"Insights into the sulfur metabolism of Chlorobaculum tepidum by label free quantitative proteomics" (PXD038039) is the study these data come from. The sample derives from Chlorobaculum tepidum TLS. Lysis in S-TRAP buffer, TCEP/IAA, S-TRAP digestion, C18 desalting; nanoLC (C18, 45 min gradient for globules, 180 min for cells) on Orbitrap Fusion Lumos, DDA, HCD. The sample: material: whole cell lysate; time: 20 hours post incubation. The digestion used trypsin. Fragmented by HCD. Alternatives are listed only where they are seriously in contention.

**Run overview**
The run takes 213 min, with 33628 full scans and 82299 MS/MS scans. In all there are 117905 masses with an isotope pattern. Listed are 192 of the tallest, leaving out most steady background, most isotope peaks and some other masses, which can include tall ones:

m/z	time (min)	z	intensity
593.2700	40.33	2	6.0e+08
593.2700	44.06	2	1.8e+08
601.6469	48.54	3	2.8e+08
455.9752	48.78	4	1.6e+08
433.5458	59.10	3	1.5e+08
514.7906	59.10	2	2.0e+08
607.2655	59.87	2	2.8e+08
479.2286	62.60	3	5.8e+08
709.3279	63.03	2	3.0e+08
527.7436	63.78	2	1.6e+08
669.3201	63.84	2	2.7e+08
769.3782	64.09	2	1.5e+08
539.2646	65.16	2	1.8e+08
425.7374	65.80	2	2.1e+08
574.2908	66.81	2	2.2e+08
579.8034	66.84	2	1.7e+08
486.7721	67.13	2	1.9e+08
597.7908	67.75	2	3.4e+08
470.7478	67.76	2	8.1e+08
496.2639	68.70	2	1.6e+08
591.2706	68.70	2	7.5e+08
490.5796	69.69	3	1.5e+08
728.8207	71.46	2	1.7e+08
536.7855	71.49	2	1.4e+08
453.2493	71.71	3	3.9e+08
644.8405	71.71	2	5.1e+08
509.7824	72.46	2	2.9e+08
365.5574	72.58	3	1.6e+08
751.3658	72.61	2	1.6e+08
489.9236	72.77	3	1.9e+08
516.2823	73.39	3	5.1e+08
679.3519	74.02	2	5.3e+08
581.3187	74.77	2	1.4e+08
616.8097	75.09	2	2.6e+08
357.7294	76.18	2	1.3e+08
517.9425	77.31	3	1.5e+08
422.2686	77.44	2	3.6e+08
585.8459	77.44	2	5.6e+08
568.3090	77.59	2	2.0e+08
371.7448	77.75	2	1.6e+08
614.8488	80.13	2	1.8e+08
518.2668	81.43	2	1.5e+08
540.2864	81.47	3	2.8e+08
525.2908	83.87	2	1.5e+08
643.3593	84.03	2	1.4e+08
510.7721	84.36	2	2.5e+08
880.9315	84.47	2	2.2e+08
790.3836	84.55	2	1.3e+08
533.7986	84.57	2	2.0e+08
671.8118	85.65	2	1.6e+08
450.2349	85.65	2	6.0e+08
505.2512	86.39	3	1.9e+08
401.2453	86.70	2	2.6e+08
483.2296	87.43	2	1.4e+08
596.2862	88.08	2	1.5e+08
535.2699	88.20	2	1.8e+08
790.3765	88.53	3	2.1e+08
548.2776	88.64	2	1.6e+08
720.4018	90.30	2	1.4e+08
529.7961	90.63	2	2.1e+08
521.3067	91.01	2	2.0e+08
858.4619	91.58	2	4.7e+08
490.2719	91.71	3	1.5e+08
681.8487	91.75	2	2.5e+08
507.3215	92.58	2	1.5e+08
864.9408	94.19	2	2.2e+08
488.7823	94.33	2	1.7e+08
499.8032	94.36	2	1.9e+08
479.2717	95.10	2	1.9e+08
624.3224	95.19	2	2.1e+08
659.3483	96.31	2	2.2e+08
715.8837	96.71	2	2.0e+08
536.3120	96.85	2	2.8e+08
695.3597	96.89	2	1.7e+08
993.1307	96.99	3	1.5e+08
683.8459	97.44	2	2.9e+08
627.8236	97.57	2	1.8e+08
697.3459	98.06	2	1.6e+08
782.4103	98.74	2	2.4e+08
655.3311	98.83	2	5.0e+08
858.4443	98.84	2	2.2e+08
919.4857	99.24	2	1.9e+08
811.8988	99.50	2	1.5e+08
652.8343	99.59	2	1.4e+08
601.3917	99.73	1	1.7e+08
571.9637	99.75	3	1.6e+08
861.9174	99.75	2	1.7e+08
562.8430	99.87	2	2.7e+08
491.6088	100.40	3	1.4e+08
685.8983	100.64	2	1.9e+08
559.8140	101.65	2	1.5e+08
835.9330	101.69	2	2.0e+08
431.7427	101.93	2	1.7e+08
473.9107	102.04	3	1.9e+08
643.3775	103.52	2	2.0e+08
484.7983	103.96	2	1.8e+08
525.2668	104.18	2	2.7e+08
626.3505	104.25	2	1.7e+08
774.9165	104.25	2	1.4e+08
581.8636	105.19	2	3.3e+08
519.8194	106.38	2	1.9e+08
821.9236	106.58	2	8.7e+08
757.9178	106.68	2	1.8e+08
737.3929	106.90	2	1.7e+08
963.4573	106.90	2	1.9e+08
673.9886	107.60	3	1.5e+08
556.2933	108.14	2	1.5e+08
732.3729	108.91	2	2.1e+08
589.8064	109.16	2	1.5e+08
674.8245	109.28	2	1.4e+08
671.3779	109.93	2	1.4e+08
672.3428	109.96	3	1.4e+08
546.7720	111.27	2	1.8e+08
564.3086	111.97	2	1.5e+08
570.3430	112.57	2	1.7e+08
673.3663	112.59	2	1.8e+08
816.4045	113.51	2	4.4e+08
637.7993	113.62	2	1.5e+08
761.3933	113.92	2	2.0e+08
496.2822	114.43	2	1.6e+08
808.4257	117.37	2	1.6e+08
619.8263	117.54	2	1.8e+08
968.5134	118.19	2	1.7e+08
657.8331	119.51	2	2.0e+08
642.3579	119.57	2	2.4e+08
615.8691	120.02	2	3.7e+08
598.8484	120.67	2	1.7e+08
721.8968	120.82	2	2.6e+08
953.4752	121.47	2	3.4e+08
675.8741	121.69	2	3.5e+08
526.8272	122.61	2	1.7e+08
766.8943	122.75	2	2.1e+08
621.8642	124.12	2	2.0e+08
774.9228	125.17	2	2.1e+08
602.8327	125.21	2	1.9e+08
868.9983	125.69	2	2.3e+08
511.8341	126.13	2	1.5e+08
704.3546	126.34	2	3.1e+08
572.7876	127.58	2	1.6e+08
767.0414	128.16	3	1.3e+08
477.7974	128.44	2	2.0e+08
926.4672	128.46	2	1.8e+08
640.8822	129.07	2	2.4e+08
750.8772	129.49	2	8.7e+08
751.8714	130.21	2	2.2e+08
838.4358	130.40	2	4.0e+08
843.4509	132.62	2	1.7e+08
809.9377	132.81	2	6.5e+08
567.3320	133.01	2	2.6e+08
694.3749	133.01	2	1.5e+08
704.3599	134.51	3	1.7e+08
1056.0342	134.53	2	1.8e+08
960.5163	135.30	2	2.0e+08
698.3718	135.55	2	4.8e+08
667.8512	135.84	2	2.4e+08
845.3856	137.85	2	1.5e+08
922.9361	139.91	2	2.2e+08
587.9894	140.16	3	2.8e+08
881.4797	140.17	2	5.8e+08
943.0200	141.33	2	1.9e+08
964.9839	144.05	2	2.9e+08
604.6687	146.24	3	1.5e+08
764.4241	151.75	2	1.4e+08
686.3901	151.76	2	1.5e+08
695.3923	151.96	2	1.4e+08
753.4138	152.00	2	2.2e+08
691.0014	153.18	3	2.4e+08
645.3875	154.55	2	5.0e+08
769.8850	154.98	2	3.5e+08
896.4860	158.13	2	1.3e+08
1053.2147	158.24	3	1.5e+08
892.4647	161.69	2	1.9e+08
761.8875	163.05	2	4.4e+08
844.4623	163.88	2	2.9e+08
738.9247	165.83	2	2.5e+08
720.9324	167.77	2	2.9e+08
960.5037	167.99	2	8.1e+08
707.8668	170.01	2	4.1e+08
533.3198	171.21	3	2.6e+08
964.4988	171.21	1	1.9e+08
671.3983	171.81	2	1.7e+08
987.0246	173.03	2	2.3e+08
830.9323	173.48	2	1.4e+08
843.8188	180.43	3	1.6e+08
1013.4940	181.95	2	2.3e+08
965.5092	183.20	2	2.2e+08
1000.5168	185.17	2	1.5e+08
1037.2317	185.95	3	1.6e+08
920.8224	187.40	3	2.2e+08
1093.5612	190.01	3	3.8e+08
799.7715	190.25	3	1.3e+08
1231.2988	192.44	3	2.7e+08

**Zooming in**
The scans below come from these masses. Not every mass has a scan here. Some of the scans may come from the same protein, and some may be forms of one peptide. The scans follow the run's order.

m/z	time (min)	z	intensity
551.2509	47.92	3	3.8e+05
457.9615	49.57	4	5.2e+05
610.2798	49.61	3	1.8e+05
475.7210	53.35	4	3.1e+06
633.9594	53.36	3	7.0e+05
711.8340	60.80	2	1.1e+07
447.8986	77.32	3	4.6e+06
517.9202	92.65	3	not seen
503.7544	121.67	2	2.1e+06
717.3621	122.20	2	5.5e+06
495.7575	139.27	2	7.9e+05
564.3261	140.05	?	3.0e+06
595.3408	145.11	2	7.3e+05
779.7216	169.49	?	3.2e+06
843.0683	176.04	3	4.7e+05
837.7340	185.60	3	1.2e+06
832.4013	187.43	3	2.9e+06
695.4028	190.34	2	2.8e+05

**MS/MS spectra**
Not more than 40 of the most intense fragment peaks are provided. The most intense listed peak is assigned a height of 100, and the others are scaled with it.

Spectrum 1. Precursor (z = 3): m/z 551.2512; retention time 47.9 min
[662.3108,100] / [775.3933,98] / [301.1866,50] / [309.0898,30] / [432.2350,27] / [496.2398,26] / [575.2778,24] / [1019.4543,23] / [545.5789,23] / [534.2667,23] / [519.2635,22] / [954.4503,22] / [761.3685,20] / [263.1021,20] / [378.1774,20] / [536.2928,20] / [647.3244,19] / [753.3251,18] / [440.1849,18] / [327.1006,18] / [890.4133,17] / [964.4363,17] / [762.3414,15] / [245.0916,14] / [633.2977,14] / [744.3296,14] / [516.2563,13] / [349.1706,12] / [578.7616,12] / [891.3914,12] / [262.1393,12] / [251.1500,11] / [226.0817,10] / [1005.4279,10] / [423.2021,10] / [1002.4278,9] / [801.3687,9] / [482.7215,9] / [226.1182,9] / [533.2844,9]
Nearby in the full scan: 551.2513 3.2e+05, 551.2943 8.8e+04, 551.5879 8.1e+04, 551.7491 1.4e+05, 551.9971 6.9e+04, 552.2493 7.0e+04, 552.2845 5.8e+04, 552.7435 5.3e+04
Proposed peptides:
1. RFQSQNEEHFSDK (99%)
Fragment ions:
262.1393: y2
349.1706: y3
432.2350: b3
496.2398: y4
519.2635: b4
545.5789: prec-NH3+++
578.7616: b9++
633.2977: y5
647.3244: b5
753.3251: b12++
761.3685: b6
762.3414: y6
890.4133: b7
891.3914: y7
1002.4278: b8-NH3
1005.4279: y8
1019.4543: b8

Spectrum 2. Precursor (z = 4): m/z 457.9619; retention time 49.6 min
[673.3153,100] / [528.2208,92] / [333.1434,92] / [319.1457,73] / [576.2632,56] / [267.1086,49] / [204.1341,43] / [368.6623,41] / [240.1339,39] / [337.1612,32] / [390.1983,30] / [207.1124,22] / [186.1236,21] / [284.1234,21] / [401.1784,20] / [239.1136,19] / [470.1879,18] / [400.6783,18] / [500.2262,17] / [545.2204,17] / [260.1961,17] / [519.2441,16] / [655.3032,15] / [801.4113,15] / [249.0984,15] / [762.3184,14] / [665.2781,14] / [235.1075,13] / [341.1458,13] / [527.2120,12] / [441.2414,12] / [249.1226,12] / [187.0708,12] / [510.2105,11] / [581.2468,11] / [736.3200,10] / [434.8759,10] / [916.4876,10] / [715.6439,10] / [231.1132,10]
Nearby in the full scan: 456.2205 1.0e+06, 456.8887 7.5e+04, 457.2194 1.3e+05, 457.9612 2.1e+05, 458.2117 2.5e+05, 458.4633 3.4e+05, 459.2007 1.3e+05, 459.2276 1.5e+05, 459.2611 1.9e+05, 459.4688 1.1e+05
Proposed peptides:
1. HEFGGHAYEKPGEGEGK (99%)
Fragment ions:
186.1236: y2-H2O
187.0708: int GE
204.1341: y2
207.1124: int AY-CO
235.1075: int AY
239.1136: a2
249.0984: b2-H2O
267.1086: b2
284.1234: int PGE
333.1434: b6++
337.1612: y7++
341.1458: int PGEG
368.6623: b7++
390.1983: y4
470.1879: int PGEGE
500.2262: a5
510.2105: b5-H2O
519.2441: y5
527.2120: int PGEGEG
528.2208: b5
576.2632: y6
655.3032: y7-H2O
665.2781: b6
673.3153: y7
736.3200: b7
801.4113: y8

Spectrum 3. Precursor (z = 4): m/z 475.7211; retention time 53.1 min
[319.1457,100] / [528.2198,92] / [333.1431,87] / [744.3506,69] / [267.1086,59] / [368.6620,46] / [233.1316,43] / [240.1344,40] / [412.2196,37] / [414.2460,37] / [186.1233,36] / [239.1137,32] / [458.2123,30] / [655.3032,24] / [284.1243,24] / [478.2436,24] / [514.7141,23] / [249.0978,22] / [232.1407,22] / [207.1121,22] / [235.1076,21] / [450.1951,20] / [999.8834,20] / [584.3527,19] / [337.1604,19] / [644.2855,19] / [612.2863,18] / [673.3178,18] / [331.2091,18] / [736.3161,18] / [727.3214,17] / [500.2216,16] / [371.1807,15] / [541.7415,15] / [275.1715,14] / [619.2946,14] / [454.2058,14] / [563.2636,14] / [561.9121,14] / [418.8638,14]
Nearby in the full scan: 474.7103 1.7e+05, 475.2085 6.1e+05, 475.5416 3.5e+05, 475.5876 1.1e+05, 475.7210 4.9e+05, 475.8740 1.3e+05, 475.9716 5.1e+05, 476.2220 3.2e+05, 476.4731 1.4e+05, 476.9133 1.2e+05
Compared with scan 2, the neutral mass is about 71.04 Da heavier. Recurring here: scan 2's b2, b5, b6++, b7 and b7++. Moved by the same mass: that scan's y2 to 275.1715 (y3 here), y7 to 744.3506 (y8 here).
Proposed peptides:
1. HEFGGHAYEKPGEGEGKA (90%)
Fragment ions:
186.1233: int GK
207.1121: int AY-CO
235.1076: int AY
239.1137: a2
249.0978: b2-H2O
267.1086: b2
275.1715: y3
284.1243: int PGE
333.1431: b6++
368.6620: b7++
412.2196: int EKPG
450.1951: b8++
500.2216: a5
514.7141: b9++
528.2198: b5
727.3214: y8-NH3
736.3161: b7
744.3506: y8

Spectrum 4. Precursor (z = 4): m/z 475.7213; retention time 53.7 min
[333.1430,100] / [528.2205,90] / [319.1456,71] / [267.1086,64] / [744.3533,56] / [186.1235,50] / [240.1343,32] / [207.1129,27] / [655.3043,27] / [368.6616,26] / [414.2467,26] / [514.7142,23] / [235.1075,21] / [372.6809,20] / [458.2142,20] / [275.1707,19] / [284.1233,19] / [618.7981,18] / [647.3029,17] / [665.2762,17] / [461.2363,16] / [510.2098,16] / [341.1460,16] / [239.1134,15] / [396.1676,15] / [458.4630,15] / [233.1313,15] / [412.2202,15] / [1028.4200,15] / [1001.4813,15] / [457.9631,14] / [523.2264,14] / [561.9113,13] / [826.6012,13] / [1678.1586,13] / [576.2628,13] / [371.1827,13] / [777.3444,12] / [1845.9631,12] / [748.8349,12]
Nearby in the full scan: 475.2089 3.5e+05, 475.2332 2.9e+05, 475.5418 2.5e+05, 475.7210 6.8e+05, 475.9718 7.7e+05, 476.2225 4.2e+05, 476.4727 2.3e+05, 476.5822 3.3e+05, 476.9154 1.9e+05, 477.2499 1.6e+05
The same precursor as scan 3. Recurring here: that scan's b2, b5, b6++, b7++, b9++, y3 and y8.
Proposed peptides:
1. HEFGGHAYEKPGEGEGKA (99%)
Fragment ions:
186.1235: int GK
207.1129: int AY-CO
235.1075: int AY
239.1134: a2
267.1086: b2
275.1707: y3
284.1233: int PGE
333.1430: b6++
341.1460: int PGEG
368.6616: b7++
372.6809: y8++
396.1676: b3-H2O
412.2202: int EKPG
458.2142: y13+++
461.2363: y5
510.2098: b5-H2O
514.7142: b9++
528.2205: b5
647.3029: y7
665.2762: b6
744.3533: y8
748.8349: b14++
1001.4813: y10
1028.4200: b9

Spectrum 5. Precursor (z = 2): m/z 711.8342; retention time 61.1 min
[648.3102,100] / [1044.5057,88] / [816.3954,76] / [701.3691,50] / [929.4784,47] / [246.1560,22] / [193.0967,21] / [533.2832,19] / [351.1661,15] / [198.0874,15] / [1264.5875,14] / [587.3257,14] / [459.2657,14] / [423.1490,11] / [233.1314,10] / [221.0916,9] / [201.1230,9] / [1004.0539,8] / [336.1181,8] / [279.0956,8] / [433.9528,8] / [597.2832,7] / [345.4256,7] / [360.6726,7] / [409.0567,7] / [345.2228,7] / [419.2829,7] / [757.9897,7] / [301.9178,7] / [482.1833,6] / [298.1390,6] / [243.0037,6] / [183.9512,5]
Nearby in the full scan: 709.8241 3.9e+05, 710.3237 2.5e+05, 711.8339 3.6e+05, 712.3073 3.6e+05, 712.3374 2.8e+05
Proposed peptides:
1. ASGYDLDNQNVAR (99%)
Fragment ions:
193.0967: int GY-CO
198.0874: b3-H2O
221.0916: int GY
246.1560: y2
279.0956: int YD
336.1181: int GYD
345.2228: y3
423.1490: int SGYD
459.2657: y4
587.3257: y5
701.3691: y6
816.3954: y7
929.4784: y8
1044.5057: y9
1264.5875: y11

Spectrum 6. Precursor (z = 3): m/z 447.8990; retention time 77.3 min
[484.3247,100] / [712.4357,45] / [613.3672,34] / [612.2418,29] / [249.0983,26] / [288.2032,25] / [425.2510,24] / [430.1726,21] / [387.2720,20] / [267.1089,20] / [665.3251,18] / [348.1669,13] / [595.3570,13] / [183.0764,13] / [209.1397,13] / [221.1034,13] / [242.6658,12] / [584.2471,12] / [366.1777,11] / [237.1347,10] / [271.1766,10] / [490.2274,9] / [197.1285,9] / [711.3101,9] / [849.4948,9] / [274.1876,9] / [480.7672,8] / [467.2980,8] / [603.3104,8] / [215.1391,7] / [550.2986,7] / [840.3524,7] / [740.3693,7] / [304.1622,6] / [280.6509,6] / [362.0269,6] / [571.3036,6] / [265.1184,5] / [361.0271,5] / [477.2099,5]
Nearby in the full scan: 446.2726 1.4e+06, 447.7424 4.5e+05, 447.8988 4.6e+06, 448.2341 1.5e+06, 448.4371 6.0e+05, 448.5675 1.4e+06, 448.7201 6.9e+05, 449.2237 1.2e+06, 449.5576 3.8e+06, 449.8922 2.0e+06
Proposed peptides:
1. EAYEHVEPVLR (99%)
Fragment ions:
183.0764: b2-H2O
197.1285: int PV
209.1397: int HV-CO
237.1347: int HV
242.6658: y4++
249.0983: int EH-H2O
267.1089: int EH
271.1766: y2-NH3
288.2032: y2
348.1669: int EHV-H2O
366.1777: int EHV
387.2720: y3
425.2510: y7++
430.1726: int YEH
467.2980: y4-NH3
480.7672: y8-H2O++
484.3247: y4
571.3036: y9++
595.3570: y5-H2O
612.2418: b5-H2O
613.3672: y5
711.3101: b6-H2O
712.4357: y6
840.3524: b7-H2O
849.4948: y7

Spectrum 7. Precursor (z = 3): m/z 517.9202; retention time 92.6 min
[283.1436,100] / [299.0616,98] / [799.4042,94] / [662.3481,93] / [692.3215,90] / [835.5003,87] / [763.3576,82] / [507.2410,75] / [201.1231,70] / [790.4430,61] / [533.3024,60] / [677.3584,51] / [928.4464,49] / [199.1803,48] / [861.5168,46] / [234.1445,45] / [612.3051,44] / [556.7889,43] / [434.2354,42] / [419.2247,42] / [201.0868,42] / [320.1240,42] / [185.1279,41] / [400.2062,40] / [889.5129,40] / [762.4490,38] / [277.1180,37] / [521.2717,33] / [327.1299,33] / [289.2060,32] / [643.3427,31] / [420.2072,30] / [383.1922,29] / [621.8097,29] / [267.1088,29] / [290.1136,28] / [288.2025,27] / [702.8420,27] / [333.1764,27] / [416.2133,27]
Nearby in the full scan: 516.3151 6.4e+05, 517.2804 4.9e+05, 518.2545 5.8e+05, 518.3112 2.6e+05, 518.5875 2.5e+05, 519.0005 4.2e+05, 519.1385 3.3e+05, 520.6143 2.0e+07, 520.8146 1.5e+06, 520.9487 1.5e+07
Proposed peptides:
1. FYEALEHEVSTAR (99%)
Fragment ions:
283.1436: a2
400.2062: y7++
434.2354: y4
521.2717: y9++
533.3024: y5
556.7889: y10++
612.3051: y11-H2O++
662.3481: y6
702.8420: y12++
799.4042: y7
928.4464: y8

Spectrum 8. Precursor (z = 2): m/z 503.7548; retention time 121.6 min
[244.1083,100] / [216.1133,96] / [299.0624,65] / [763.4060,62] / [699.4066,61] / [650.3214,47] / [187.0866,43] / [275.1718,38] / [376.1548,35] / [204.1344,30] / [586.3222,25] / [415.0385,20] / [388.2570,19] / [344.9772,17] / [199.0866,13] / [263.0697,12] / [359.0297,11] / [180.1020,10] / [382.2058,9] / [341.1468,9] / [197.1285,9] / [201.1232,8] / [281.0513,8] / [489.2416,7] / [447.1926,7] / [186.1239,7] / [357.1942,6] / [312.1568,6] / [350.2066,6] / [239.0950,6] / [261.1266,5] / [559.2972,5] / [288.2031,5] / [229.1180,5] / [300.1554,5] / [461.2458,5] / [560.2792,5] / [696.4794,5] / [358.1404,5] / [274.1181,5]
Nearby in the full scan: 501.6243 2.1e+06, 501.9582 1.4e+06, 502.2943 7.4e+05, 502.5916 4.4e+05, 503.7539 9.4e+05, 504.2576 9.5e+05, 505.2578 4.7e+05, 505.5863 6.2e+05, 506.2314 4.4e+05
Proposed peptides:
1. GWLM(+15.99)DLAGK (99%)
Fragment ions:
186.1239: y2-H2O
201.1232: int DL-CO
204.1344: y2
216.1133: a2
229.1180: int DL
244.1083: b2
261.1266: int LM(+15.99)
263.0697: int M(+15.99)D
275.1718: y3
300.1554: int DLA
350.2066: y7-CH4SO++
357.1942: b3
376.1548: int LM(+15.99)D
382.2058: y7++
388.2570: y4
447.1926: int M(+15.99)DLA
489.2416: int LM(+15.99)DL
586.3222: y6-CH4SO
650.3214: y6
699.4066: y7-CH4SO
763.4060: y7

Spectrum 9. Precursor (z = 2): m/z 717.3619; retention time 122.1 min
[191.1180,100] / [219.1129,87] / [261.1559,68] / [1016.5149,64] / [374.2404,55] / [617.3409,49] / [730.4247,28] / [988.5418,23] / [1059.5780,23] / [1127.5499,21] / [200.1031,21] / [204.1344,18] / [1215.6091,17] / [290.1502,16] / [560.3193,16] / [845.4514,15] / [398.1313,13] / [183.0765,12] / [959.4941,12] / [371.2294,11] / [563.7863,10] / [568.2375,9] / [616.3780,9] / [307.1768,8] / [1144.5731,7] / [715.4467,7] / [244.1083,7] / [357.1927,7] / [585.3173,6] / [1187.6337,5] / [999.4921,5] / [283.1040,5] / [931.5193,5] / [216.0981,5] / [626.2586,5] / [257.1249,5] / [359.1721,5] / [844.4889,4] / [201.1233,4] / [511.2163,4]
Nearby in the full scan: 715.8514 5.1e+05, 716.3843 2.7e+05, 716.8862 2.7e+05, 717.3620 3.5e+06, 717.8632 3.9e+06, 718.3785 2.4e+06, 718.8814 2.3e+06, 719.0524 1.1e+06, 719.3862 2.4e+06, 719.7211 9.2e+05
Proposed peptides:
1. AFAQGNDLGWLGGK (99%)
Fragment ions:
191.1180: a2
200.1031: int AQ
204.1344: y2
219.1129: b2
244.1083: int GW
257.1249: int AQG
261.1559: y3
290.1502: b3
357.1927: int LGW
374.2404: y4
560.3193: y5
563.7863: y11-H2O++
617.3409: y6
730.4247: y7
845.4514: y8
959.4941: y9
999.4921: y10-NH3
1016.5149: y10
1127.5499: y11-NH3
1144.5731: y11
1215.6091: y12

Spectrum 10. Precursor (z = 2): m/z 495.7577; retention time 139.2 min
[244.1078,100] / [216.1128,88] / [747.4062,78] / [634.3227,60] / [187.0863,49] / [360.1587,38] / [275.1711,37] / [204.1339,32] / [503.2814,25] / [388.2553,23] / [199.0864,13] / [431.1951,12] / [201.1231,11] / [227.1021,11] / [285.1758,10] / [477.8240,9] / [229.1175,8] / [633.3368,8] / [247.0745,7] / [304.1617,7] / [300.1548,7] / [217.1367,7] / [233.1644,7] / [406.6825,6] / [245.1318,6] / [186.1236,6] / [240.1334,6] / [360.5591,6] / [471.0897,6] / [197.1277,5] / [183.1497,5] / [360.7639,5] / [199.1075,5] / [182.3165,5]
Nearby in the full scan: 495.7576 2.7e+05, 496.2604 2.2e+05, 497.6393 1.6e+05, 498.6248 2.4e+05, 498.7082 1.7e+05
Compared with scan 8, the neutral mass is about 15.99 Da lighter. Shared peaks include that scan's b2, y2, y3 and y4. Shifted by that mass: scan 8's y6 to 634.3227, y7 to 747.4062.
Proposed peptides:
1. GWLMDLAGK (99%)
Fragment ions:
186.1236: y2-H2O
201.1231: int DL-CO
204.1339: y2
216.1128: a2
217.1367: int LM-CO
229.1175: int DL
244.1078: b2
245.1318: int LM
247.0745: int MD
275.1711: y3
300.1548: int DLA
360.1587: int LMD
388.2553: y4
431.1951: int MDLA
503.2814: y5
634.3227: y6
747.4062: y7

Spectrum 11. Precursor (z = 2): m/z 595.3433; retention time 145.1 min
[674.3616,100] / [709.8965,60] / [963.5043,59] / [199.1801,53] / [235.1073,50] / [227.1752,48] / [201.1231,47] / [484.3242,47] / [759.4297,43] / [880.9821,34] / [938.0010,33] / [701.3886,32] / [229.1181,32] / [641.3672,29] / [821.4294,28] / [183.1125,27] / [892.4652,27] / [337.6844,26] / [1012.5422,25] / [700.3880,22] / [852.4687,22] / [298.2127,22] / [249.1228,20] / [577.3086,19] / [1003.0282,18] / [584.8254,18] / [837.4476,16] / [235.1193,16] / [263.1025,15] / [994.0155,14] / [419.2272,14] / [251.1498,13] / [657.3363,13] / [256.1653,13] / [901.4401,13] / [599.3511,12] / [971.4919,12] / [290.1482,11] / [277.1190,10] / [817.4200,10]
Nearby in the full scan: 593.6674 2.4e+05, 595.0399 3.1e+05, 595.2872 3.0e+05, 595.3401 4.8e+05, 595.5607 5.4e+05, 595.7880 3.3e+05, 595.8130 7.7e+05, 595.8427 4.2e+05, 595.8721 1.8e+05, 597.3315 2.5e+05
Proposed peptides:
1. LLAAFPPFASR (90%)
Fragment ions:
199.1801: a2
227.1752: b2
256.1653: int LAA
290.1482: int AAF
298.2127: b3
337.6844: y6++
577.3086: y5
657.3363: y6-NH3
674.3616: y6
821.4294: y7
892.4652: y8
963.5043: y9

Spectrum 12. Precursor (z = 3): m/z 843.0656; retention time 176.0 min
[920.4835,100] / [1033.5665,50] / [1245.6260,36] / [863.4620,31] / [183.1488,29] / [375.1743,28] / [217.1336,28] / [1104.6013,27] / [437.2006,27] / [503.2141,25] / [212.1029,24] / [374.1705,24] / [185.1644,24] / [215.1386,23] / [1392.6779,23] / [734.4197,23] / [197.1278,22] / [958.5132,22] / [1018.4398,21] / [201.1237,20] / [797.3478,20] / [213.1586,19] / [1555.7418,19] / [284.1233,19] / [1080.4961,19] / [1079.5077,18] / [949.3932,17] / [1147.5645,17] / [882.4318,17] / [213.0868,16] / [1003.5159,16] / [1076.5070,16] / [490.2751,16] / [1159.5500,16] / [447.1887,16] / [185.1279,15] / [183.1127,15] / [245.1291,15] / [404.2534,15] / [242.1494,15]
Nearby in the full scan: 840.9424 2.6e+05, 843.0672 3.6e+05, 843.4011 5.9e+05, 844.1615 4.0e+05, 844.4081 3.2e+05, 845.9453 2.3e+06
Proposed peptides:
1. M(+15.99)VHNGIEYGM(+15.99)MQAIGEGFELLR (40%)
2. M(+15.99)VHNGIEYGMM(+15.99)QAIGEGFELLR (30%)
3. MVHNGIEYGM(+15.99)M(+15.99)QAIGEGFELLR (15%)
Fragment ions for the leading candidate:
183.1127: b2-CH4SO
242.1494: int AIG
734.4197: y6
863.4620: y7
920.4835: y8
1033.5665: y9
1104.6013: y10

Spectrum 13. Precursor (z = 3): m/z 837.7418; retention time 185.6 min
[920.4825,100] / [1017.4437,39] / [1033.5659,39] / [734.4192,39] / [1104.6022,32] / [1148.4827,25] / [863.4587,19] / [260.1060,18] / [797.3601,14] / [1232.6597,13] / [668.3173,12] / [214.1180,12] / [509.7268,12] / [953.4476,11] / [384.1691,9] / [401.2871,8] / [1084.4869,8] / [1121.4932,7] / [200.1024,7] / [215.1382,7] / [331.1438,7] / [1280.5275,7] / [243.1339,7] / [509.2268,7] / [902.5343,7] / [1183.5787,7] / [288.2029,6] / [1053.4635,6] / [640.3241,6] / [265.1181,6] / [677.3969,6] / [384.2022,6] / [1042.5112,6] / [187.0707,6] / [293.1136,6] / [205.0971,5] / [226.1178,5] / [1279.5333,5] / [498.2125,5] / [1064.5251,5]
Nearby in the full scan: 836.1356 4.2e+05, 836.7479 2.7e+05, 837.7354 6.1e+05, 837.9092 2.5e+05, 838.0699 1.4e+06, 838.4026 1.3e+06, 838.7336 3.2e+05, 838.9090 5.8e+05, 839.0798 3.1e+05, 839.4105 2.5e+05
Proposed peptides:
1. M(+15.99)VHNGIEYGMMQAIGEGFELLR (90%)
Fragment ions:
187.0707: int GE
200.1024: int QA
205.0971: int GF
215.1382: int IE-CO
243.1339: int IE
260.1060: int MQ
265.1181: int EY-CO
288.2029: y2
293.1136: int EY
331.1438: int MQA
384.1691: b3
401.2871: y3
498.2125: b4
509.2268: b9++
640.3241: a6
668.3173: b6
677.3969: y5
734.4192: y6
797.3601: b7
863.4587: y7
920.4825: y8
953.4476: b9-CH4SO
1017.4437: b9
1033.5659: y9
1084.4869: b10-CH4SO
1104.6022: y10
1148.4827: b10
1232.6597: y11
1279.5333: b11
1280.5275: b11 M+1

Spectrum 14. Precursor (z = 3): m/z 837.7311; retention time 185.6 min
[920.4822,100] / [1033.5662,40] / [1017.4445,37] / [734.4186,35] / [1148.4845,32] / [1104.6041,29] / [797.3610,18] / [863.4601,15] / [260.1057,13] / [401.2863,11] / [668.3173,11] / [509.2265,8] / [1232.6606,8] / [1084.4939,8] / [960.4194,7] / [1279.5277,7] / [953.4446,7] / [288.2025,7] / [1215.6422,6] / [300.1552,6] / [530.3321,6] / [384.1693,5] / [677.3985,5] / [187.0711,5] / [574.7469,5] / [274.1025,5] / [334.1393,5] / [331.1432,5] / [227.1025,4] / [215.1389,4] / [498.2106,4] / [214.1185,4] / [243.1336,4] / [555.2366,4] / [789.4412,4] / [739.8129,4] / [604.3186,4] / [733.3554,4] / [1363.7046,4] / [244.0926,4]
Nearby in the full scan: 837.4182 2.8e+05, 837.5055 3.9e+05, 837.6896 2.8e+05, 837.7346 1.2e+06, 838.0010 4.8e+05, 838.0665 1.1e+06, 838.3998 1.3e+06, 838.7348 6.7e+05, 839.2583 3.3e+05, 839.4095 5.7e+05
The same precursor as scan 13 and at about the same time. Recurring here: that scan's y3, y5, y6, y7, y8, y9, y10 and y11.
Proposed peptides:
1. M(+15.99)VHNGIEYGMMQAIGEGFELLR (99%)
Fragment ions:
187.0711: int GE
215.1389: int IE-CO
243.1336: int IE
244.0926: int GEG
260.1057: int MQ
288.2025: y2
300.1552: int GIE
331.1432: int MQA
334.1393: int EGF
384.1693: b3
401.2863: y3
498.2106: b4
509.2265: b9++
530.3321: y4
555.2366: b5
574.7469: b10++
604.3186: b6-CH4SO
668.3173: b6
677.3985: y5
734.4186: y6
739.8129: b13++
797.3610: b7
863.4601: y7
920.4822: y8
953.4446: b9-CH4SO
960.4194: b8
1017.4445: b9
1033.5662: y9
1084.4939: b10-CH4SO
1104.6041: y10
1148.4845: b10
1215.6422: y11-NH3
1232.6606: y11
1279.5277: b11
1363.7046: y12

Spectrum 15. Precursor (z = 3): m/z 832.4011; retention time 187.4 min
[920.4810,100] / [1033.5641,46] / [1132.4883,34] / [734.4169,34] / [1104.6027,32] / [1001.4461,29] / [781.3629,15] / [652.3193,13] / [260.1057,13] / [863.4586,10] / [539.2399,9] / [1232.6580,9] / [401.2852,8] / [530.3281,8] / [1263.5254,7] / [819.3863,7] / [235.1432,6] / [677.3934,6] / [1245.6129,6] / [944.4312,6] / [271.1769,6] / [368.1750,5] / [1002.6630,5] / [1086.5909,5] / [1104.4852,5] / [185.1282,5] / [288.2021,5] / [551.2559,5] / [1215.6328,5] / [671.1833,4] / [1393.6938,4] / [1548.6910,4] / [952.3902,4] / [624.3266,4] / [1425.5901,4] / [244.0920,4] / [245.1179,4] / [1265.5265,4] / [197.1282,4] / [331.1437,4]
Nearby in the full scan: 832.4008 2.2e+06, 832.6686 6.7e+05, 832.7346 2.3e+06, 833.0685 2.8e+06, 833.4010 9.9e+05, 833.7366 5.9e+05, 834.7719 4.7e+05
Relative to scan 14, this peptide measures about 15.99 Da lighter. Shared peaks include that scan's y4, y5, y6, y7, y8, y9, y10 and y11. Shifted by that mass: scan 14's b3 to 368.1750, b5 to 539.2399, b6 to 652.3193, b7 to 781.3629, b8 to 944.4312.
Proposed peptides:
1. MVHNGIEYGMMQAIGEGFELLR (99%)
Fragment ions:
185.1282: int AI
244.0920: int GEG
260.1057: int MQ
271.1769: y2-NH3
288.2021: y2
331.1437: int MQA
368.1750: b3
401.2852: y3
530.3281: y4
539.2399: b5
624.3266: a6
652.3193: b6
677.3934: y5
734.4169: y6
781.3629: b7
863.4586: y7
920.4810: y8
944.4312: b8
1001.4461: b9
1033.5641: y9
1086.5909: y10-H2O
1104.4852: a10
1104.6027: y10
1132.4883: b10
1215.6328: y11-NH3
1232.6580: y11
1263.5254: b11

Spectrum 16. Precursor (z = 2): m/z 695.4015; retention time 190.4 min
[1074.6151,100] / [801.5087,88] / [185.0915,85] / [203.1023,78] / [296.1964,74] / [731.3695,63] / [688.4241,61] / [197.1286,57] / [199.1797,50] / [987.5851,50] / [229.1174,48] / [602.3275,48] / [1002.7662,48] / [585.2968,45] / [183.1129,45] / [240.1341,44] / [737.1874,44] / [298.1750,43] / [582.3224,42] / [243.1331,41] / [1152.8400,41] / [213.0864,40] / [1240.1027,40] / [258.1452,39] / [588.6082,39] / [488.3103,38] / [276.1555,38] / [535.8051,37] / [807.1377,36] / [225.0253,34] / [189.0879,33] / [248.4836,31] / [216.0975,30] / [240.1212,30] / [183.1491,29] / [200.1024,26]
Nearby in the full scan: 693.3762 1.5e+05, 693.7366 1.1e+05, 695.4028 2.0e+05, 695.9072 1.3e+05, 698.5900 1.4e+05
Proposed peptides:
1. TTLSWLLSLVEK (99%)
Fragment ions:
185.0915: b2-H2O
203.1023: b2
258.1452: y2-H2O
276.1555: y2
298.1750: b3-H2O
488.3103: y4
688.4241: y6
801.5087: y7
987.5851: y8
1074.6151: y9

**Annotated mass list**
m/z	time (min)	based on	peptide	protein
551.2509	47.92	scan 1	RFQSQNEEHFSDK	6-phosphogluconate dehydrogenase, decarboxylating, putative (Q8KBB5)
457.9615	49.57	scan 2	HEFGGHAYEKPGEGEGK	6-phosphogluconate dehydrogenase, decarboxylating, putative (Q8KBB5)
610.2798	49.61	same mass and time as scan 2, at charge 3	HEFGGHAYEKPGEGEGK	6-phosphogluconate dehydrogenase, decarboxylating, putative (Q8KBB5)
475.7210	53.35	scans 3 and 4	HEFGGHAYEKPGEGEGKA	6-phosphogluconate dehydrogenase, decarboxylating, putative (Q8KBB5)
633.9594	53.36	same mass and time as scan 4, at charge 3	HEFGGHAYEKPGEGEGKA	6-phosphogluconate dehydrogenase, decarboxylating, putative (Q8KBB5)
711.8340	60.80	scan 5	ASGYDLDNQNVAR	6-phosphogluconate dehydrogenase, decarboxylating, putative (Q8KBB5)
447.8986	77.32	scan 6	EAYEHVEPVLR	6-phosphogluconate dehydrogenase, decarboxylating, putative (Q8KBB5)
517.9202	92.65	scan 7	FYEALEHEVSTAR	Protein CR006 P-loop domain-containing protein (Q8KEK5)
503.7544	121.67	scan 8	GWLM(+15.99)DLAGK	6-phosphogluconate dehydrogenase, decarboxylating, putative (Q8KBB5)
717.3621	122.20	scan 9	AFAQGNDLGWLGGK	6-phosphogluconate dehydrogenase, decarboxylating, putative (Q8KBB5)
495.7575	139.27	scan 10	GWLMDLAGK	6-phosphogluconate dehydrogenase, decarboxylating, putative (Q8KBB5)
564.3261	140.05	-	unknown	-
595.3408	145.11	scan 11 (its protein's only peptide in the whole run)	LLAAFPPFASR	Transporter, putative (Q8KG66) (rests on one peptide)
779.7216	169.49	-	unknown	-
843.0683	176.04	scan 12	M(+15.99)VHNGIEYGM(+15.99)MQAIGEGFELLR (site uncertain)	6-phosphogluconate dehydrogenase, decarboxylating, putative (Q8KBB5)
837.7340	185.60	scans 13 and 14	M(+15.99)VHNGIEYGMMQAIGEGFELLR	6-phosphogluconate dehydrogenase, decarboxylating, putative (Q8KBB5)
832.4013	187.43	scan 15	MVHNGIEYGMMQAIGEGFELLR	6-phosphogluconate dehydrogenase, decarboxylating, putative (Q8KBB5)
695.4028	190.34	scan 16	TTLSWLLSLVEK	Protein CR006 P-loop domain-containing protein (Q8KEK5)

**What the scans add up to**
- Scans 1, 2, 3, 4, 5, 6, 8, 9, 10, 12, 13, 14 and 15: 8 peptides of 6-phosphogluconate dehydrogenase, decarboxylating, putative (CT1874, Q8KBB5). These scans cover residues 130-140, 162-196, 206-228, 259-271 and 278-295 of its 295 residues.
- Scans 7 and 16: 2 peptides of Protein CR006 P-loop domain-containing protein (CT0683, Q8KEK5). These scans cover residues 41-52 and 331-343 of its 767 residues.